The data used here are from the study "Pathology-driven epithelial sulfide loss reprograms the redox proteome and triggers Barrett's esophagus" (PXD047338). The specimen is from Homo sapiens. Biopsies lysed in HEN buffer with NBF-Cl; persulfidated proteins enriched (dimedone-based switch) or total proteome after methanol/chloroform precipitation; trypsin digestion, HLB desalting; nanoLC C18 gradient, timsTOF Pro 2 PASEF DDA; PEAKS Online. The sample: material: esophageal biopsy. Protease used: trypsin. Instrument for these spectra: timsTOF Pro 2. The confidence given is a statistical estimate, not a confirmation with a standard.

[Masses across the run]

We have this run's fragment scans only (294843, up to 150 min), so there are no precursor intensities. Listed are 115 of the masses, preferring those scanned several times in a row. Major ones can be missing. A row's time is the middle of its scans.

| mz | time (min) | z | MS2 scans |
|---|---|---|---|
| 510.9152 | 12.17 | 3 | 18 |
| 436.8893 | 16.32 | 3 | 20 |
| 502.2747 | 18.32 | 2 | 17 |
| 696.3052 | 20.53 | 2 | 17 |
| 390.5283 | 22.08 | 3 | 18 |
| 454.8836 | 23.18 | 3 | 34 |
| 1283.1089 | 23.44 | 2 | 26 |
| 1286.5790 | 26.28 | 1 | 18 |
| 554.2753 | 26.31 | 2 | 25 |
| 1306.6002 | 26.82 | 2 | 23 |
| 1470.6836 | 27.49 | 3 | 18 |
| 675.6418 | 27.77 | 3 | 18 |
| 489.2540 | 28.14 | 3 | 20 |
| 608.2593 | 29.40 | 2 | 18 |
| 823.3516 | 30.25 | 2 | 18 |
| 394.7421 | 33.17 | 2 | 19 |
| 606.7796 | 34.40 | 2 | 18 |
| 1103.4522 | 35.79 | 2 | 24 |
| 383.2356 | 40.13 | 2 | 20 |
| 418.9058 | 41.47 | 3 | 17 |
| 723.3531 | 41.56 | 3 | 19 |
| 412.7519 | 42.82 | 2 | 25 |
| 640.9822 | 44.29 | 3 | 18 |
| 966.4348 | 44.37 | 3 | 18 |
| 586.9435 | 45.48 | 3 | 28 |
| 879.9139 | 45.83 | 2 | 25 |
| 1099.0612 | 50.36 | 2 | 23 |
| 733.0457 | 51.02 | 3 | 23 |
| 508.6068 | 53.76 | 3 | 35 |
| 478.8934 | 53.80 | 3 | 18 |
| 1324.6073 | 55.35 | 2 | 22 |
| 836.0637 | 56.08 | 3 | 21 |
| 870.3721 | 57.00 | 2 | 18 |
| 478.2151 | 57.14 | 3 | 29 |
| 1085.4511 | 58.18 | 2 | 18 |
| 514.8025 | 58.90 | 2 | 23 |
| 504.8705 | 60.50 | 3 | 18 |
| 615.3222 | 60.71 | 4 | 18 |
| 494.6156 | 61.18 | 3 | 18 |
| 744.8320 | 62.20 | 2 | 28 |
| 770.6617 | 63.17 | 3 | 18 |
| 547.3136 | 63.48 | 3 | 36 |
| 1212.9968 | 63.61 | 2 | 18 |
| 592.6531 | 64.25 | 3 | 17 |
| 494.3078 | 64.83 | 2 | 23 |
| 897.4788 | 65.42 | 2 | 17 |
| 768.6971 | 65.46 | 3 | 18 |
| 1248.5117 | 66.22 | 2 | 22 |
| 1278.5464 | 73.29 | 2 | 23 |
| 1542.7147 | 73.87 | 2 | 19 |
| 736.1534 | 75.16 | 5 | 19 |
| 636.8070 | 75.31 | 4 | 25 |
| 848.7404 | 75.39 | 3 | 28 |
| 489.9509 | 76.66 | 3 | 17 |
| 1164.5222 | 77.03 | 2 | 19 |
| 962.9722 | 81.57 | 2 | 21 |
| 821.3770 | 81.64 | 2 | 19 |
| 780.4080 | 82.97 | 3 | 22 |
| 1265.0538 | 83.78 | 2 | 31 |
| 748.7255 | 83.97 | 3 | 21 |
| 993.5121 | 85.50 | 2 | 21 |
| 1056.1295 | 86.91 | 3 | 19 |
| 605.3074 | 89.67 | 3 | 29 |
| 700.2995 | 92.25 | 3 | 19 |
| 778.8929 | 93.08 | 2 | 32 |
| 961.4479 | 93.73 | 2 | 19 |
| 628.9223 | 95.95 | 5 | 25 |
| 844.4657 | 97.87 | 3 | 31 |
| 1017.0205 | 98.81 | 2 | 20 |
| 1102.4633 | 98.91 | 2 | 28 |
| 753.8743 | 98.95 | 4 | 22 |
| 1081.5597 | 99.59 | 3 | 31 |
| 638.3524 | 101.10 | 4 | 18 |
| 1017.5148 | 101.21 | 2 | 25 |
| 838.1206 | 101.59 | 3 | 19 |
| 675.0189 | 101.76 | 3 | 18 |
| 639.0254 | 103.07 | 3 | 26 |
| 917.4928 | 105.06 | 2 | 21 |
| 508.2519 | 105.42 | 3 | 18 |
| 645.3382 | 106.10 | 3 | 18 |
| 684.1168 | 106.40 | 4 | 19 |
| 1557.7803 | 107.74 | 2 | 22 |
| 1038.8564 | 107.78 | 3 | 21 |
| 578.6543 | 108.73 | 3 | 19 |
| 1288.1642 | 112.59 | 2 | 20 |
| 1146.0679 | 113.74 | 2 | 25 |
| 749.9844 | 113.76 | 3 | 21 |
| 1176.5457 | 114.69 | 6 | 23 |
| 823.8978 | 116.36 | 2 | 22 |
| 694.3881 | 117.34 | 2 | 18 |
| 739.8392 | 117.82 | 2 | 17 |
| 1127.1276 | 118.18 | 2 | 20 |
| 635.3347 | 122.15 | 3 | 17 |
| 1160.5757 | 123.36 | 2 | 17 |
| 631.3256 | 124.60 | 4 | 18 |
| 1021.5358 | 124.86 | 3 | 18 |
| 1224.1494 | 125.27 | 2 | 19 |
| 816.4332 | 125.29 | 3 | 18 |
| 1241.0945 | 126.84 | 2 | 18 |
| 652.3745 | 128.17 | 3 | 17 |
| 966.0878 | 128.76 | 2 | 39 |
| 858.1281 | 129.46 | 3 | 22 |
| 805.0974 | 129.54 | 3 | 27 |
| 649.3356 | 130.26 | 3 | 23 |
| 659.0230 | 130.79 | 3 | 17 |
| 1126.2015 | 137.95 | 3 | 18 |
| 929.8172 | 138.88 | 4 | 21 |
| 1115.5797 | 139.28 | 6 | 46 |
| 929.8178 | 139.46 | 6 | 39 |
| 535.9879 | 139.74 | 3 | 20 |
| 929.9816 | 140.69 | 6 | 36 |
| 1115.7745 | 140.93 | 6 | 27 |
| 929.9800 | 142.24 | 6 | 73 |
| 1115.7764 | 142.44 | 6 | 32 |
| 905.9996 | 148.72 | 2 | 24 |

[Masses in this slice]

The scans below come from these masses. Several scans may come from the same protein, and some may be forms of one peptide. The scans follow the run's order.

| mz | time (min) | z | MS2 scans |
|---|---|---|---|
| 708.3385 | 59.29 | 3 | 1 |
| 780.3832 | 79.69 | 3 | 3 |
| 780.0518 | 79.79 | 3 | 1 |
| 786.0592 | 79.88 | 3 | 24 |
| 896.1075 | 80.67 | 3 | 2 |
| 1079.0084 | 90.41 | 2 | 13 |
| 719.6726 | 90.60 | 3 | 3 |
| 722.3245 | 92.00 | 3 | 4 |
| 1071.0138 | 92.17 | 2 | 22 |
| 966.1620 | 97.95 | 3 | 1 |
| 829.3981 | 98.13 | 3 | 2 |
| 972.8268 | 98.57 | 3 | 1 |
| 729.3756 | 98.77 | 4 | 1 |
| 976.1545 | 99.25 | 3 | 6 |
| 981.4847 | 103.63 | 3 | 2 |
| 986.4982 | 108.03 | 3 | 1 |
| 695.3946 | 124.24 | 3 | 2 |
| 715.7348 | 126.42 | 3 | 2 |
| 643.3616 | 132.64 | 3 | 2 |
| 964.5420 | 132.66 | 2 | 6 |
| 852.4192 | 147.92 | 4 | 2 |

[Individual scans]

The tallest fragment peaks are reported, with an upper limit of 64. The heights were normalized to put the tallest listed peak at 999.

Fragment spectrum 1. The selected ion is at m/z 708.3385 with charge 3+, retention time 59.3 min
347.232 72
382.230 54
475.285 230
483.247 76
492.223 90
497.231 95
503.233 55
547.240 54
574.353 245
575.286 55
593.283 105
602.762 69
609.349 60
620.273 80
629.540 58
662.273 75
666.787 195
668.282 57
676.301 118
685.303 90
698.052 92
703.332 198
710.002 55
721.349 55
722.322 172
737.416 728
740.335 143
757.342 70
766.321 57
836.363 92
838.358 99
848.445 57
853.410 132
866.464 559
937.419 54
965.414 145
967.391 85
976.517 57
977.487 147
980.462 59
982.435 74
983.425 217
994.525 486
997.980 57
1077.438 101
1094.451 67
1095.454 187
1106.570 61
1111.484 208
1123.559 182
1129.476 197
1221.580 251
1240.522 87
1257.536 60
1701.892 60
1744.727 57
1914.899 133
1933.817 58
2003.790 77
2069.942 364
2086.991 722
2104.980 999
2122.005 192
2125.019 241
Fragment assignments: 347.232 y3, 475.285 y4, 574.353 y5, 737.416 y6, 866.464 y7, 994.525 y8, 1123.559 y9, 997.980 y16^2+, 1129.476 b9, 1257.536 b10, 848.445 y7-H2O, 976.517 y8-H2O, 977.487 y8-NH3, 740.335 b6-NH3, 853.410 b7-H2O, 982.435 b8-H2O, 983.425 b8-NH3, 1111.484 b9-H2O, 1240.522 b10-NH3
Ranking:
1) QAWFIE(-h2o)NEEQEYVQTVK (low, 45%)

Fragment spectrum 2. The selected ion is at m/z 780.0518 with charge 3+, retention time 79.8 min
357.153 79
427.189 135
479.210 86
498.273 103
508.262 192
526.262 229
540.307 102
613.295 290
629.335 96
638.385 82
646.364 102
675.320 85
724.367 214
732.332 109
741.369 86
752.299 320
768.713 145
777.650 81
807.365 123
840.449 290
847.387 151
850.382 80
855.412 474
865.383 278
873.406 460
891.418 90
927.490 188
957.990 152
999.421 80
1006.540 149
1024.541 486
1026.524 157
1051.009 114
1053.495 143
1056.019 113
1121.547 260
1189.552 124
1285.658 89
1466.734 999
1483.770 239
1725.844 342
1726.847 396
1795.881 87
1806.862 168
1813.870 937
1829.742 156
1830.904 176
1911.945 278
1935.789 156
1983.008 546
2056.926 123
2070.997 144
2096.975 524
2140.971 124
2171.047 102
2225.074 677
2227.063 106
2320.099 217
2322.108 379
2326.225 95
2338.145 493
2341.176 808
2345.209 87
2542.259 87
Fragment assignments: -
Ranking: unassigned

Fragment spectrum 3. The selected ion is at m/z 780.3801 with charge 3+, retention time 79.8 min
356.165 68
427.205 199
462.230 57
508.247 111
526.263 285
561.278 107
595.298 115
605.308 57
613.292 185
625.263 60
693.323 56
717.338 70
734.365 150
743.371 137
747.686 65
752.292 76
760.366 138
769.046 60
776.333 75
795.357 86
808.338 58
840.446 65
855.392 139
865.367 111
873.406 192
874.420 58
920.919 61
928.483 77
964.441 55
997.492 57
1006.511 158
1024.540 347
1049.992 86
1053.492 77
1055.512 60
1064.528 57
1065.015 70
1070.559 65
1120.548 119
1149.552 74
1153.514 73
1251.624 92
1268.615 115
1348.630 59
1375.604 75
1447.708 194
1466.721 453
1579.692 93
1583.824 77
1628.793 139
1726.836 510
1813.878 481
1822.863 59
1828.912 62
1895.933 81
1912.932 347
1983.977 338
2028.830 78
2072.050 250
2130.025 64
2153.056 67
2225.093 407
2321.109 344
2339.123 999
Fragment assignments: 840.446 y8, 1024.540 y10, 561.278 y11^2+, 1268.615 y12, 1466.721 y14, 1726.836 y16, 1813.878 y17, 1912.932 y18, 1983.977 y19, 1064.528 y21^2+, 2225.093 y22, 526.263 b7, 613.292 b8, 873.406 b10, 1251.624 y12-NH3, 1895.933 y18-NH3, 1055.512 y21-H2O^2+, 508.247 b7-H2O, 855.392 b10-H2O, 1053.492 b12-H2O, 2339.123 p
Ranking:
1) GGPGSAVSPYPTFN(-nh3)PSSDVAALHK (low, 40%)

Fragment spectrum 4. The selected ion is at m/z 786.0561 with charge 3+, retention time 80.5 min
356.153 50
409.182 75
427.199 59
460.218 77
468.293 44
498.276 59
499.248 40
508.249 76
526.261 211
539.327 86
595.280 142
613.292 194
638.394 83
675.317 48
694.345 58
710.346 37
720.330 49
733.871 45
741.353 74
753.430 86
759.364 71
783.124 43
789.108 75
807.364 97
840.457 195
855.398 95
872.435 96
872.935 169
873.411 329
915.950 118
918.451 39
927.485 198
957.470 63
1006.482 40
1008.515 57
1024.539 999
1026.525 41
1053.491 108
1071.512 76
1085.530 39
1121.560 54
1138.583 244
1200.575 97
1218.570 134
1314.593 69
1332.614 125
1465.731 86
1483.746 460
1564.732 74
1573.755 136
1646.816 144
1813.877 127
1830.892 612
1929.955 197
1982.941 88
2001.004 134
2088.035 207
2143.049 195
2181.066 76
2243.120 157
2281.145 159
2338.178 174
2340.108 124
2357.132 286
Fragment assignments: 468.293 y4, 539.327 y5, 638.394 y6, 753.430 y7, 840.457 y8, 927.485 y9, 1024.539 y10, 1138.583 y11, 1483.746 y14, 1646.816 y15, 872.435 y16^2+, 1830.892 y17, 915.950 y17^2+, 1929.955 y18, 2001.004 y19, 2088.035 y20, 1121.560 y22^2+, 356.153 b5, 427.199 b6, 526.261 b7, 613.292 b8, 710.346 b9, 873.411 b10, 1071.512 b12, 1218.570 b13, 1332.614 b14, 1465.731 y14-H2O, 733.871 y14-NH3^2+, 1813.877 y17-NH3, 2281.145 y23-H2O, 409.182 b6-H2O, 508.249 b7-H2O, 595.280 b8-H2O, 855.398 b10-H2O, 1053.491 b12-H2O, 1200.575 b13-H2O, 1314.593 b14-H2O, 460.218 internal-PTFN, 499.248 internal-PGSAVS, 720.330 internal-PYPTFN, 872.935 y16^2+ iso1
Ranking:
1) GGPGSAVSPYPTFNPSSDVAALHK (high, 99%)

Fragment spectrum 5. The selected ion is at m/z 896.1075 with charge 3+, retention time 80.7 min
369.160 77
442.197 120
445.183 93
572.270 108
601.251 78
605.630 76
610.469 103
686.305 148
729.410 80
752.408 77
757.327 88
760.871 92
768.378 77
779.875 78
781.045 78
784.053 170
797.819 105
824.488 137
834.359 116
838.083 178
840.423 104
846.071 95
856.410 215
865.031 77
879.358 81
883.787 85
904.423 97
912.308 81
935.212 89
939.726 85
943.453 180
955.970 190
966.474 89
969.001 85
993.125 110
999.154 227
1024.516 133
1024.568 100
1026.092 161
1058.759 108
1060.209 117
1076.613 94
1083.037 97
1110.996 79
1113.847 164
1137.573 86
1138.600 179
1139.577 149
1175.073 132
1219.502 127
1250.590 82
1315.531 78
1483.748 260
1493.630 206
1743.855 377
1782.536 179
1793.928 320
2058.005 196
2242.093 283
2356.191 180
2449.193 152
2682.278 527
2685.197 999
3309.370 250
Fragment assignments: 1138.600 y11, 1483.748 y14, 1743.855 y16, 2242.093 y22, 2356.191 y24, 686.305 b8, 856.410 b10, 943.453 b11
Ranking:
1) S(fo)SKGGPGSAVSPYPTFNPSSDVAALHK (very low, 10%)
2) SS(fo)KGGPGSAVSPYPTFNPSSDVAALHK (very low, 10%)
3) SSKGGPGS(fo)AVSPYPTFNPSSDVAALHK (very low, 10%)
4) (fo)-SSKGGPGSAVSPYPTFNPSSDVAALHK (very low, 10%)
Same sequence; the site is what is uncertain.

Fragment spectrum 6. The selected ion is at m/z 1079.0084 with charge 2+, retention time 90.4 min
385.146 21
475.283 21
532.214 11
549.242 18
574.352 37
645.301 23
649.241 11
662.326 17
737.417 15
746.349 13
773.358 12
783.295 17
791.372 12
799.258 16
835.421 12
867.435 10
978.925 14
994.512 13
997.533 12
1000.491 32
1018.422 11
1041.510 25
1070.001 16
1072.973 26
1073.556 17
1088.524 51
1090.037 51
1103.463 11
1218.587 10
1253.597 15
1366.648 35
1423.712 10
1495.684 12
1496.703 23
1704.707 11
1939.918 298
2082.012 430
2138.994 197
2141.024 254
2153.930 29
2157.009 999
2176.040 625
Fragment assignments: 475.283 y4, 574.352 y5, 737.417 y6, 994.512 y8, 1366.648 y11, 1495.684 y12, 549.242 b4, 662.326 b5, 791.372 b6, 1939.918 y15-H2O, 385.146 b3-NH3, 532.214 b4-NH3, 645.301 b5-NH3, 773.358 b6-H2O, 1070.001 p-H2O^2+, 2157.009 p
Ranking:
1) QAW(ox)FIENEEQEYVQTVK (low, 40%)

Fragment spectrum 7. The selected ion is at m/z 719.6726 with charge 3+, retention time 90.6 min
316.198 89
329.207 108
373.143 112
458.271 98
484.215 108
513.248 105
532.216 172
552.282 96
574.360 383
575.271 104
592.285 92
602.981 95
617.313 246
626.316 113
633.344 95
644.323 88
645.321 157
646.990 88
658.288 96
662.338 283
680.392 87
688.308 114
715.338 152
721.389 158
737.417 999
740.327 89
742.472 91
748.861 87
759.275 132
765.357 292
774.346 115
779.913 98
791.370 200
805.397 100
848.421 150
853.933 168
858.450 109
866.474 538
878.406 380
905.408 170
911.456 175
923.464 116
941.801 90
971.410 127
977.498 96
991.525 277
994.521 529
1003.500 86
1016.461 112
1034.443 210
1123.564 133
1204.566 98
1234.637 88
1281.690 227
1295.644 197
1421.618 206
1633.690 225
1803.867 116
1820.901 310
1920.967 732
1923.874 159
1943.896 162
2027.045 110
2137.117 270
Fragment assignments: 574.360 y5, 737.417 y6, 866.474 y7, 994.521 y8, 1123.564 y9, 662.338 b5, 791.370 b6, 905.408 b7, 1034.443 b8, 977.498 y8-NH3, 532.216 b4-NH3, 644.323 b5-H2O, 774.346 b6-NH3, 1016.461 b8-H2O
Ranking:
1) QAW(ox)FIENEEQEYVQTVK (medium, 70%)

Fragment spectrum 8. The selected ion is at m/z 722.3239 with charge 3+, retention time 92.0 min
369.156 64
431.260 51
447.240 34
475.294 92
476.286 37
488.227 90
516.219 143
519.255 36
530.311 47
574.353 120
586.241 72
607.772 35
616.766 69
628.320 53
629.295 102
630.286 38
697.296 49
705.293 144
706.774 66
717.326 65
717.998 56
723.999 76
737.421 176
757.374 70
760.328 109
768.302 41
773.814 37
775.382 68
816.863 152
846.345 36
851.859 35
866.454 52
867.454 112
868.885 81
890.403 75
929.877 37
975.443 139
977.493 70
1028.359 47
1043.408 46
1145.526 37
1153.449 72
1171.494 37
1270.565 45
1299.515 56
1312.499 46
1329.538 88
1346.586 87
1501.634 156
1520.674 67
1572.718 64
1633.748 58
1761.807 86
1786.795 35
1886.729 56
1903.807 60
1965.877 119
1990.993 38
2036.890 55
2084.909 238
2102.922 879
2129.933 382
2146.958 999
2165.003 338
Fragment assignments: 475.294 y4, 574.353 y5, 737.421 y6, 866.454 y7, 760.328 y12^2+, 816.863 y13^2+, 890.403 y14^2+, 1965.877 y15, 2036.890 y16, 775.382 b6, 1299.515 b10, 977.493 y8-NH3, 1501.634 y12-H2O, 1761.807 y14-H2O, 369.156 b3-NH3, 516.219 b4-NH3, 628.320 b5-H2O, 757.374 b6-H2O, 1153.449 b9-H2O, 447.240 internal-WFI
Ranking:
1) QAWFIENEEQEYVQTVK plus an aluminium ion in place of three protons (+23.958 Da), site not determined (fairly high, 90%)

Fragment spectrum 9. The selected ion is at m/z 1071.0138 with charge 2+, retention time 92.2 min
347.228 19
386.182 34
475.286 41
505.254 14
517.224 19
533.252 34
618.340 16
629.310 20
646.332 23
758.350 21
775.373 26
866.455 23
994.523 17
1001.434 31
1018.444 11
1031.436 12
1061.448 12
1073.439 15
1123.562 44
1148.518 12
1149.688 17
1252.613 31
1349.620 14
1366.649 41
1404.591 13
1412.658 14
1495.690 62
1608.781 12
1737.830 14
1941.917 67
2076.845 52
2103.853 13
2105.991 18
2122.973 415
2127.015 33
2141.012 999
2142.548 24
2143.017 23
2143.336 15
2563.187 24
Against scan 8, the neutral mass is about 23.94 Da lighter. Shared peaks include scan 8's b6, y4 and y7. Shifted by that mass: scan 8's y15 to 1941.917.
Fragment assignments: 347.228 y3, 475.286 y4, 866.455 y7, 994.523 y8, 1123.562 y9, 1252.613 y10, 1366.649 y11, 1495.690 y12, 1608.781 y13, 1941.917 y15, 386.182 b3, 533.252 b4, 646.332 b5, 775.373 b6, 1018.444 b8, 1404.591 b11, 1349.620 y11-NH3, 1737.830 y14-H2O, 629.310 b5-NH3, 758.350 b6-NH3, 1001.434 b8-NH3, 505.254 a4, 618.340 a5, 2141.012 p
Ranking:
1) QAWFIENEEQEYVQTVK (high, 99%)

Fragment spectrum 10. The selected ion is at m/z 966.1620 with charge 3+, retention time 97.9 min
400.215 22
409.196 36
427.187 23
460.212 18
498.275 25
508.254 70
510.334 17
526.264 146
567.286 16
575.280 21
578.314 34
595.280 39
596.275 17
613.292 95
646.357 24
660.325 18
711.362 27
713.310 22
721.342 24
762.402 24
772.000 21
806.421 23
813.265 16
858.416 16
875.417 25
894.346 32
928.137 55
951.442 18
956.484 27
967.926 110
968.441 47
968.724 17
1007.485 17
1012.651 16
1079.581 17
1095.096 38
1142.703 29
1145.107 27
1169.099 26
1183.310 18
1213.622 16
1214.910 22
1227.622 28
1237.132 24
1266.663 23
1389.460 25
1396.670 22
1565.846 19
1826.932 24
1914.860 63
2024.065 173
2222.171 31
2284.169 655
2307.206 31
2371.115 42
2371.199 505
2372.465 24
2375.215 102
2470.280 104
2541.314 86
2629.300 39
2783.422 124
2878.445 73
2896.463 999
Fragment assignments: 2024.065 y19, 2284.169 y21, 2371.199 y22, 2470.280 y23, 2541.314 y24, 427.187 b6, 526.264 b7, 613.292 b8, 1565.846 y15-NH3, 1826.932 y17-NH3, 2307.206 y22-CH4SO, 508.254 b7-H2O, 595.280 b8-H2O, 2896.463 p
Ranking:
1) GGPGSAVSPYPT(-h2o)FNPSSDVAALHKAIM(ox)VK (very low, 20%)
2) GGPGSAVSPYPTFNPSSD(-h2o)VAALHKAIM(ox)VK (very low, 5%)
3) GGPGSAVSPYPTFNPSS(-h2o)DVAALHKAIM(ox)VK (very low, 5%)
4) GGPGSAVSPYPTFNPS(-h2o)SDVAALHKAIM(ox)VK (very low, 5%)
Same sequence; the site is what is uncertain.

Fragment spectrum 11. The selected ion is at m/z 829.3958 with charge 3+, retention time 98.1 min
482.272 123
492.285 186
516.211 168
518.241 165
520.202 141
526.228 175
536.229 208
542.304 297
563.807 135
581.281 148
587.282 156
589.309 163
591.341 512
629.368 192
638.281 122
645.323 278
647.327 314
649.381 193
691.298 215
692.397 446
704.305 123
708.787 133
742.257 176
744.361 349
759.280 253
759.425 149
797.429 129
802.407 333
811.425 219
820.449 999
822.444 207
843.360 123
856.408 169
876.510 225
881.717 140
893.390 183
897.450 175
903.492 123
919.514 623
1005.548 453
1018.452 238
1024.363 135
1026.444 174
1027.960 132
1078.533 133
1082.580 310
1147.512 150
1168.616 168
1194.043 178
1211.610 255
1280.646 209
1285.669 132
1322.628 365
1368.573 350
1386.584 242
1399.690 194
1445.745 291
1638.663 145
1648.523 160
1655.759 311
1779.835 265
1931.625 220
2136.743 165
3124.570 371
Fragment assignments: 492.285 y4, 591.341 y5, 692.397 y6, 820.449 y7, 919.514 y8, 1082.580 y9, 1211.610 y10, 856.408 y14^2+, 1018.452 b8, 1147.512 b9, 1386.584 b11-H2O
Ranking:
1) QAWFIENEEQEYVQTVK(carb)SSK (low, 45%)
2) QAWFIENEEQEYVQTVKSSK(carb) (low, 45%)
Same sequence; the site is what is uncertain.

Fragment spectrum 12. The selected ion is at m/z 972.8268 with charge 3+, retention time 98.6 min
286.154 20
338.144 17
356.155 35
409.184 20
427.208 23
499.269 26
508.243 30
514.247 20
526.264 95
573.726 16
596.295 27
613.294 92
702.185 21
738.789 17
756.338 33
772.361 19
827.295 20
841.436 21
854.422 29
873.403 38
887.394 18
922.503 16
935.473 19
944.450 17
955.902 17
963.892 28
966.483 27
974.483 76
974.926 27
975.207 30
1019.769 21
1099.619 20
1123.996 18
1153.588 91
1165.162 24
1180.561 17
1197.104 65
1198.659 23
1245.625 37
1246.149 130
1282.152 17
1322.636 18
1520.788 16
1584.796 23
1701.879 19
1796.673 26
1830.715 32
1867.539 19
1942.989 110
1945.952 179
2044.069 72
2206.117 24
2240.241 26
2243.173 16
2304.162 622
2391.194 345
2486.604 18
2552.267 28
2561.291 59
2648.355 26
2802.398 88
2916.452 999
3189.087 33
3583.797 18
Fragment assignments: 922.503 y17^2+, 356.155 b5, 526.264 b7, 613.294 b8, 873.403 b10, 338.144 b5-H2O, 409.184 b6-H2O, 508.243 b7-H2O, 2391.194 b25-H2O, 966.483 p-NH3^3+
Ranking:
1) GGPGSAVSPYPTFNPSSDVAALHKAIM(ox)VK picked at isotope +2 (low, 45%)
2) GGPGSAVSPYPTFN(deam)PSSDVAALHKAIM(ox)VK picked at isotope +1 (very low, 5%)
Deamidation and a 13C precursor both add about 1 Da.

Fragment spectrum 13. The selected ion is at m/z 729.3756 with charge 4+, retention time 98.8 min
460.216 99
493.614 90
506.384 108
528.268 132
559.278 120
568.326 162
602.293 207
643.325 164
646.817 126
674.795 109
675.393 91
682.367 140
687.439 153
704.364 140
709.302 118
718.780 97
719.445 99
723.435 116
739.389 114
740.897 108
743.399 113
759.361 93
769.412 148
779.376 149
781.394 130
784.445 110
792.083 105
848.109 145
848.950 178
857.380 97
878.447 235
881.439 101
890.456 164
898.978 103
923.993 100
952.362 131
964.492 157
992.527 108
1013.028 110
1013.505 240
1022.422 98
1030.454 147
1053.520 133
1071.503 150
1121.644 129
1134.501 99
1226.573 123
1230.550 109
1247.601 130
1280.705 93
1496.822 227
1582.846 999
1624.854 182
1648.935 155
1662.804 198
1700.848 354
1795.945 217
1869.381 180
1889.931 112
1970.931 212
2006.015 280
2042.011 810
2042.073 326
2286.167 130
Relative to scan 4, this peptide measures about 558.33 Da heavier. The peaks in common include scan 4's b12. Moved by the same mass: that scan's y10 to 1582.846 (y15 here), y14 to 2042.073 (y19 here).
Fragment assignments: 743.399 y14^2+, 1582.846 y15, 848.950 y16^2+, 2042.073 y19, 1071.503 b12, 890.456 b27^3+, 964.492 y18-NH3^2+, 1013.028 y19-NH3^2+, 1053.520 b12-H2O, 460.216 internal-PTFN
Ranking:
1) GGPGSAVSPYPTFNPSSDVAALHKAIM(ox)VK (low, 60%)

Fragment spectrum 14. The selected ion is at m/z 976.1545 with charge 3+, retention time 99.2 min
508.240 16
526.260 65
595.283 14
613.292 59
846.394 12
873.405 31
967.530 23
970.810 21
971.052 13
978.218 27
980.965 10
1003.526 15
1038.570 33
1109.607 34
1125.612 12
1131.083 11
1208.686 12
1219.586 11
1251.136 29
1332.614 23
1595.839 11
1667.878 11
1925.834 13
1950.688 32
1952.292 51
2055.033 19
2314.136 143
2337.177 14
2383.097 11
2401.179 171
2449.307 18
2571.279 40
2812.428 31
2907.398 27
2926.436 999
Fragment assignments: 2401.179 y22, 2571.279 y24, 2812.428 y27, 526.260 b7, 613.292 b8, 873.405 b10, 1332.614 b14, 508.240 b7-H2O, 595.283 b8-H2O
Ranking:
1) GGPGSAVSPYPTFNPSSDVAALHK(fo)AIMVK (very low, 25%)
2) GGPGSAVSPYPTFNPSS(fo)DVAALHKAIMVK (very low, 5%)
3) GGPGSAVSPYPTFNPS(fo)SDVAALHKAIMVK (very low, 5%)
Same sequence; the site is what is uncertain.

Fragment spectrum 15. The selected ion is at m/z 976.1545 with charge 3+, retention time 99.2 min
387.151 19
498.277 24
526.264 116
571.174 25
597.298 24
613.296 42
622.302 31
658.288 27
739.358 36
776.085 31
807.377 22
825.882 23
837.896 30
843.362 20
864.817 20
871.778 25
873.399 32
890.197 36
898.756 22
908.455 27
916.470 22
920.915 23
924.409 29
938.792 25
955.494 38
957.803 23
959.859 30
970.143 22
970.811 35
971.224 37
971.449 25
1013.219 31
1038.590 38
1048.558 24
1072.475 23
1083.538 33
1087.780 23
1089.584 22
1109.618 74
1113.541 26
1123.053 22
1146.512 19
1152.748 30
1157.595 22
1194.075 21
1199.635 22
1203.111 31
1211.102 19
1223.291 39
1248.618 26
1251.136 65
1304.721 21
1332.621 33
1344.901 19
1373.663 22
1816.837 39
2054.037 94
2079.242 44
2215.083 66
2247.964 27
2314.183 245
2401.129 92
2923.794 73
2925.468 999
Fragment assignments: 2054.037 y19, 2314.183 y21, 1157.595 y21^2+, 526.264 b7, 613.296 b8, 873.399 b10, 1332.621 b14, 970.143 p-H2O^3+
Ranking:
1) GGPGSAVSPYPTFNPSSDVAALHKAIMVK(fo) (very low, 20%)
2) GGPGSAVSPYPTFNPSSDVAALHK(fo)AIMVK (very low, 10%)
Same sequence; the site is what is uncertain.

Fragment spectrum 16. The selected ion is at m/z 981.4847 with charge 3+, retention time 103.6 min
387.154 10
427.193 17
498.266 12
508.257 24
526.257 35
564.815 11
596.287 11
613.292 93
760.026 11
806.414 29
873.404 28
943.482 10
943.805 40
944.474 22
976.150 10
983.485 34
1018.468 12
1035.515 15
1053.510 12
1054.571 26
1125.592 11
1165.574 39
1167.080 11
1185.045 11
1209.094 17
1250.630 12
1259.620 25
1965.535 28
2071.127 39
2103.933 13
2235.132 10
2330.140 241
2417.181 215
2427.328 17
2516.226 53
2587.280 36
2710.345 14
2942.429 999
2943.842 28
Fragment assignments: 1054.571 y9, 1035.515 y19^2+, 2330.140 y21, 1165.574 y21^2+, 2417.181 y22, 1209.094 y22^2+, 2516.226 y23, 2587.280 y24, 427.193 b6, 526.257 b7, 613.292 b8, 873.404 b10, 508.257 b7-H2O, 1053.510 b12-H2O, 2942.429 p
Ranking:
1) GGPGSAVSPYPTFNPSSDVAALHK(fo)AIM(ox)VK (very low, 25%)

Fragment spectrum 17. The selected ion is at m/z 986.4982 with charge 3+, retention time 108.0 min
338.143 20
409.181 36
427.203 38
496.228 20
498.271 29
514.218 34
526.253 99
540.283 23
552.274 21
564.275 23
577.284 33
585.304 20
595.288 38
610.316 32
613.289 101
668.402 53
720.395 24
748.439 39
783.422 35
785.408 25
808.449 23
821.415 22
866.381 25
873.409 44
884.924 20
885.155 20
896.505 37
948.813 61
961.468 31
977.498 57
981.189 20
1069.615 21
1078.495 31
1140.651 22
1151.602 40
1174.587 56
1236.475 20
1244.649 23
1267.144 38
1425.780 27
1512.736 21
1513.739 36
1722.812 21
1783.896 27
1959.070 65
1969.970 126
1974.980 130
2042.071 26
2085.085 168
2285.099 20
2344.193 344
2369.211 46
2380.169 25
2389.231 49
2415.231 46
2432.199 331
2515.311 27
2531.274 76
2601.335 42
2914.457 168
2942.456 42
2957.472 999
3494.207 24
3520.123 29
Fragment assignments: 748.439 y6, 1069.615 y9, 1140.651 y10, 2085.085 y19, 2432.199 y22, 2531.274 y23, 526.253 b7, 613.289 b8, 873.409 b10, 2415.231 y22-NH3, 338.143 b5-H2O, 409.181 b6-H2O, 595.288 b8-H2O, 2957.472 p
Ranking:
1) GGPGSAVSPYPTFNPSSDVAALHK(carb)AIM(ox)VK (very low, 35%)

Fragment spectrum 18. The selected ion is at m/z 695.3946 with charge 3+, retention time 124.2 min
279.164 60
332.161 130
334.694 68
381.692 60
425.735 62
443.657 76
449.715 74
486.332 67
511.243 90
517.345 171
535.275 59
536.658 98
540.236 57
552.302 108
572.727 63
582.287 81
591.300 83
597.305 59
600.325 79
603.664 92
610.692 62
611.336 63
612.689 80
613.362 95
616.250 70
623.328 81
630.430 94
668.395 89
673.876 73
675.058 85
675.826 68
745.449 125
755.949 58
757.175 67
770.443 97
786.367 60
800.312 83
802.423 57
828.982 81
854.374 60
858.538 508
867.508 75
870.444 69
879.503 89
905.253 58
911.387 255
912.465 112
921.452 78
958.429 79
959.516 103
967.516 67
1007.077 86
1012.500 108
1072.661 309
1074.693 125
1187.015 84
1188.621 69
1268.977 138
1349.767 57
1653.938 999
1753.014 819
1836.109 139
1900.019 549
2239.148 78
Fragment assignments: 517.345 y4, 630.430 y5, 745.449 y6, 858.538 y7, 1072.661 y9, 1653.938 y15, 1753.014 y16, 1900.019 y17, 1007.077 y18^2+, 332.161 b3, 1012.500 b10
Ranking:
1) AIM(ox)VKGVD(-h2o)EATIIDILTKR (very low, 25%)
2) AIM(ox)VKGVDE(-h2o)ATIIDILTKR (very low, 15%)
Same sequence; the site is what is uncertain.

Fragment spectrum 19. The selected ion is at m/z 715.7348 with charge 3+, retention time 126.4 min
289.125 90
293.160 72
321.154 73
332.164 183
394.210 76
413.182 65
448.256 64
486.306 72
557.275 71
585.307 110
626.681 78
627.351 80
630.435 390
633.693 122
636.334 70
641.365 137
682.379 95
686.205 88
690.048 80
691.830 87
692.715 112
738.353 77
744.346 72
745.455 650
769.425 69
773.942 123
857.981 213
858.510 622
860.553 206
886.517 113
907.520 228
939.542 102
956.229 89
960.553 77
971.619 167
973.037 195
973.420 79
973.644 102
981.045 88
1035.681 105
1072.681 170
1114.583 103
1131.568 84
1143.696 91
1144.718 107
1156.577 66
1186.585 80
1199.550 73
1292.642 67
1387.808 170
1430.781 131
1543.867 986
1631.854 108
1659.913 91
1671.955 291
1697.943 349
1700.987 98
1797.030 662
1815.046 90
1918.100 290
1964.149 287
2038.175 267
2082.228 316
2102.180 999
Fragment assignments: 630.435 y5, 745.455 y6, 971.619 y8, 1072.681 y9, 1143.696 y10, 1543.867 y14, 857.981 y15^2+, 907.520 y16^2+, 981.045 y17^2+, 332.164 b3, 1697.943 y15-NH3, 1797.030 y16-NH3, 585.307 b5-NH3, 293.160 b5-NH3^2+, 1156.577 b11-H2O
Ranking:
1) AIM(ox)VK(carb)GVDEATIIDILTKR (fairly high, 90%)

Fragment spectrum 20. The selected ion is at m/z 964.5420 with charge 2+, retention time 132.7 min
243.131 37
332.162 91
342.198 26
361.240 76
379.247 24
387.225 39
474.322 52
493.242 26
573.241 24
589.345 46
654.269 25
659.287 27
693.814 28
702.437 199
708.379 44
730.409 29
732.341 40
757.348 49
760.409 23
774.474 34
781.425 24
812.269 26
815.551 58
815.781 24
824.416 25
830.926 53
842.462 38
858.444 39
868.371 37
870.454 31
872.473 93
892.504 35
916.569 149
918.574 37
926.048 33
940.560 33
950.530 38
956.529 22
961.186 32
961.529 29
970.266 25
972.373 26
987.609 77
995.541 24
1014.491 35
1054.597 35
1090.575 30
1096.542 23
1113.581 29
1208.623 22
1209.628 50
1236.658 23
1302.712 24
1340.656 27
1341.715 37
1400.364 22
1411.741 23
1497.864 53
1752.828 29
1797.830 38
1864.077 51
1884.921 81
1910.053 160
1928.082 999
Fragment assignments: 361.240 y3, 474.322 y4, 589.345 y5, 702.437 y6, 916.569 y8, 987.609 y9, 1497.864 y14, 872.473 y16^2+, 332.162 b3, 1113.581 b11, 1096.542 b11-NH3, 1208.623 b12-H2O, 1209.628 b12-NH3, 342.198 internal-IID
Ranking:
1) AIM(ox)VKGVD(-h2o)EATIIDILTK (very low, 30%)
2) AIM(ox)VKGVDE(-h2o)ATIIDILTK (very low, 20%)
Same sequence; the site is what is uncertain.

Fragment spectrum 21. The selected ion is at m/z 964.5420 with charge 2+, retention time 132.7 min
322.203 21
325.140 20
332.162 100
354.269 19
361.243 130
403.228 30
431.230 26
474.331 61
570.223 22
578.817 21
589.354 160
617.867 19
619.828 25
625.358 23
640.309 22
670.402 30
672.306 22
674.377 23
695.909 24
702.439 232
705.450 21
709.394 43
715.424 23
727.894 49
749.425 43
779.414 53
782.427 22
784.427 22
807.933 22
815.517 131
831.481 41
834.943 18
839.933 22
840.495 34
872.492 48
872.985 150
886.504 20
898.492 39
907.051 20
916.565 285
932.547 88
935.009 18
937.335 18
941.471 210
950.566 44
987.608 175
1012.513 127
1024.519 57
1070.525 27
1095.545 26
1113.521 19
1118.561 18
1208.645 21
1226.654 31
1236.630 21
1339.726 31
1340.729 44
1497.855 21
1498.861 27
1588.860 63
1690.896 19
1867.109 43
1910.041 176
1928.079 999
Compared with scan 19, the neutral mass is about 217.11 Da lighter. Recurring here: that scan's b3. Moved by the same mass, divided by the ion's charge: scan 19's y15^2+ to 749.425 (y14^2+ here), y17^2+ to 872.492 (y16^2+ here).
Fragment assignments: 361.243 y3, 474.331 y4, 589.354 y5, 702.439 y6, 815.517 y7, 916.565 y8, 987.608 y9, 1497.855 y14, 749.425 y14^2+, 872.492 y16^2+, 332.162 b3, 431.230 b4, 715.424 b7, 941.471 b9, 1012.513 b10, 1226.654 b12, 1339.726 b13, 727.894 b14^2+, 784.427 b15^2+, 1095.545 b11-H2O, 1208.645 b12-H2O, 932.547 p-CH4SO^2+, 1928.079 p, 1340.729 b13 iso1, 1498.861 y14 iso1
Ranking:
1) AIM(ox)VKGVD(-h2o)EATIIDILTK (low, 55%)
2) AIM(ox)VKGVDE(-h2o)ATIIDILTK (very low, 35%)
Same sequence; the site is what is uncertain.

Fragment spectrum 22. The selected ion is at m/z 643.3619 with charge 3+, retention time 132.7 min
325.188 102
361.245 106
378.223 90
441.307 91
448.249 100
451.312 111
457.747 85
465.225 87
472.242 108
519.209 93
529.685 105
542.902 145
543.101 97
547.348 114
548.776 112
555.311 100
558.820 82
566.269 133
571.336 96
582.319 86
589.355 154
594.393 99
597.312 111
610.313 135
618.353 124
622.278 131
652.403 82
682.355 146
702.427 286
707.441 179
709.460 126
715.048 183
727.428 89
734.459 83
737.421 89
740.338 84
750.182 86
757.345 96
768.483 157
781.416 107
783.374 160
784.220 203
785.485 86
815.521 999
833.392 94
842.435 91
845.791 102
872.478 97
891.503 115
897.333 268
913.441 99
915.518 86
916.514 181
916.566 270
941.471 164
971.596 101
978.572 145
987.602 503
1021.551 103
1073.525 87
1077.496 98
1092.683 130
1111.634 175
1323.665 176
Fragment assignments: 361.245 y3, 589.355 y5, 702.427 y6, 815.521 y7, 916.566 y8, 987.602 y9, 558.820 y10^2+, 872.478 y16^2+, 941.471 b9, 571.336 y5-H2O, 548.776 b11-NH3^2+
Ranking:
1) AIM(ox)VKGVD(-h2o)EATIIDILTK (low, 55%)
2) AIM(ox)VKGVDE(-h2o)ATIIDILTK (very low, 25%)
Same sequence; the site is what is uncertain.

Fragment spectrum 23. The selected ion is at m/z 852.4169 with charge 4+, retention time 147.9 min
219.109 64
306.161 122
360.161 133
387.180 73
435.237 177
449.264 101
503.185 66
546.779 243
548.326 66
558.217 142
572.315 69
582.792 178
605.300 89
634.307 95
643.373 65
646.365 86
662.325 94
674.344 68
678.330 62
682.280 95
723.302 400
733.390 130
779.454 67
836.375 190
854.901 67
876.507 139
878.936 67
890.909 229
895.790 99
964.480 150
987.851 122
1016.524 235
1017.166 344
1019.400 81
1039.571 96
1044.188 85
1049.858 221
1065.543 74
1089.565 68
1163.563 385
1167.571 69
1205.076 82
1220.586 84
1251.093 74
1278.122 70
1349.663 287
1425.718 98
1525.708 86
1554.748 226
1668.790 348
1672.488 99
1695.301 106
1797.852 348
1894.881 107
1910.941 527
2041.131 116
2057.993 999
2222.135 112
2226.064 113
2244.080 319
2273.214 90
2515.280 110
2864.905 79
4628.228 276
Fragment assignments: 449.264 y4, 876.507 y8, 1039.571 y9, 1425.718 y12, 1554.748 y13, 1668.790 y14, 1797.852 y15, 1910.941 y16, 2057.993 y17, 2244.080 y18, 1016.524 y25^3+, 360.161 b3, 723.302 b6, 836.375 b7, 964.480 b8, 546.779 b9^2+, 1163.563 b10, 1349.663 b11, 890.909 y15-NH3^2+, 2226.064 y18-H2O, 558.217 b5-H2O
Ranking:
1) (ac)-AM(ox)VSEFLKQAWFIENEEQEYVQTVKSSK (high, 99%)

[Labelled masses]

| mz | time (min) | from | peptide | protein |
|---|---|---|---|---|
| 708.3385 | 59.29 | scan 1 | QAWFIE(-h2o)NEEQEYVQTVK (only a guess) | ANXA1, if the peptide is right |
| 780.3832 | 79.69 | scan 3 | GGPGSAVSPYPTFN(-nh3)PSSDVAALHK (only a guess) | ANXA1, if the peptide is right |
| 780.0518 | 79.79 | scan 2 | no label | - |
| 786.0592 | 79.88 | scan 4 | GGPGSAVSPYPTFNPSSDVAALHK | ANXA1 |
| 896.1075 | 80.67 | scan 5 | S(fo)SKGGPGSAVSPYPTFNPSSDVAALHK (only a guess) | ANXA1, if the peptide is right |
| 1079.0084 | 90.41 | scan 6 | QAW(ox)FIENEEQEYVQTVK (only a guess) | ANXA1, if the peptide is right |
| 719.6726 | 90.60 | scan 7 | QAW(ox)FIENEEQEYVQTVK (uncertain) | ANXA1, if the peptide is right |
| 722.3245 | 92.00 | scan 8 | QAWFIENEEQEYVQTVK + an aluminium ion in place of three protons (+23.958 Da) (site open) | ANXA1 |
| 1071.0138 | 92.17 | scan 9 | QAWFIENEEQEYVQTVK | ANXA1 |
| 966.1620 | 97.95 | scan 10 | GGPGSAVSPYPT(-h2o)FNPSSDVAALHKAIM(ox)VK (only a guess) | ANXA1, if the peptide is right |
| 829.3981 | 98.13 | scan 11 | QAWFIENEEQEYVQTVK(carb)SSK (site uncertain) | ANXA1 |
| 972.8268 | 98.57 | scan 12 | GGPGSAVSPYPTFNPSSDVAALHKAIM(ox)VK picked at isotope +2 (only a guess) | ANXA1, if the peptide is right |
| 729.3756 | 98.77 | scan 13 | GGPGSAVSPYPTFNPSSDVAALHKAIM(ox)VK (uncertain) | ANXA1, if the peptide is right |
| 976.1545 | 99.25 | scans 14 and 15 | GGPGSAVSPYPTFNPSSDVAALHK(fo)AIMVK (only a guess) | ANXA1, if the peptide is right |
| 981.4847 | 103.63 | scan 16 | GGPGSAVSPYPTFNPSSDVAALHK(fo)AIM(ox)VK (only a guess) | ANXA1, if the peptide is right |
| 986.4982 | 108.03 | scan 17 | GGPGSAVSPYPTFNPSSDVAALHK(carb)AIM(ox)VK (only a guess) | ANXA1, if the peptide is right |
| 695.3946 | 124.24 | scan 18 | AIM(ox)VKGVD(-h2o)EATIIDILTKR (only a guess) | ANXA1, if the peptide is right |
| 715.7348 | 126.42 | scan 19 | AIM(ox)VK(carb)GVDEATIIDILTKR | ANXA1 |
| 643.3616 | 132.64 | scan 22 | AIM(ox)VKGVD(-h2o)EATIIDILTK (uncertain) | ANXA1, if the peptide is right |
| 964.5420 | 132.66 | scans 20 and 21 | AIM(ox)VKGVD(-h2o)EATIIDILTK (site uncertain) | ANXA1 |
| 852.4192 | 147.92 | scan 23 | (ac)-AM(ox)VSEFLKQAWFIENEEQEYVQTVKSSK | ANXA1 |

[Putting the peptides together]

- Scans 4, 8, 9, 11, 19, 21 and 23: 6 peptides of Annexin A1 (ANXA1, P04083). These scans cover residues 2-72 of its 346 residues. Scans 1, 3, 5, 6, 7, 10, 12, 13, 14, 15, 16, 17, 18, 20 and 22 may belong here too.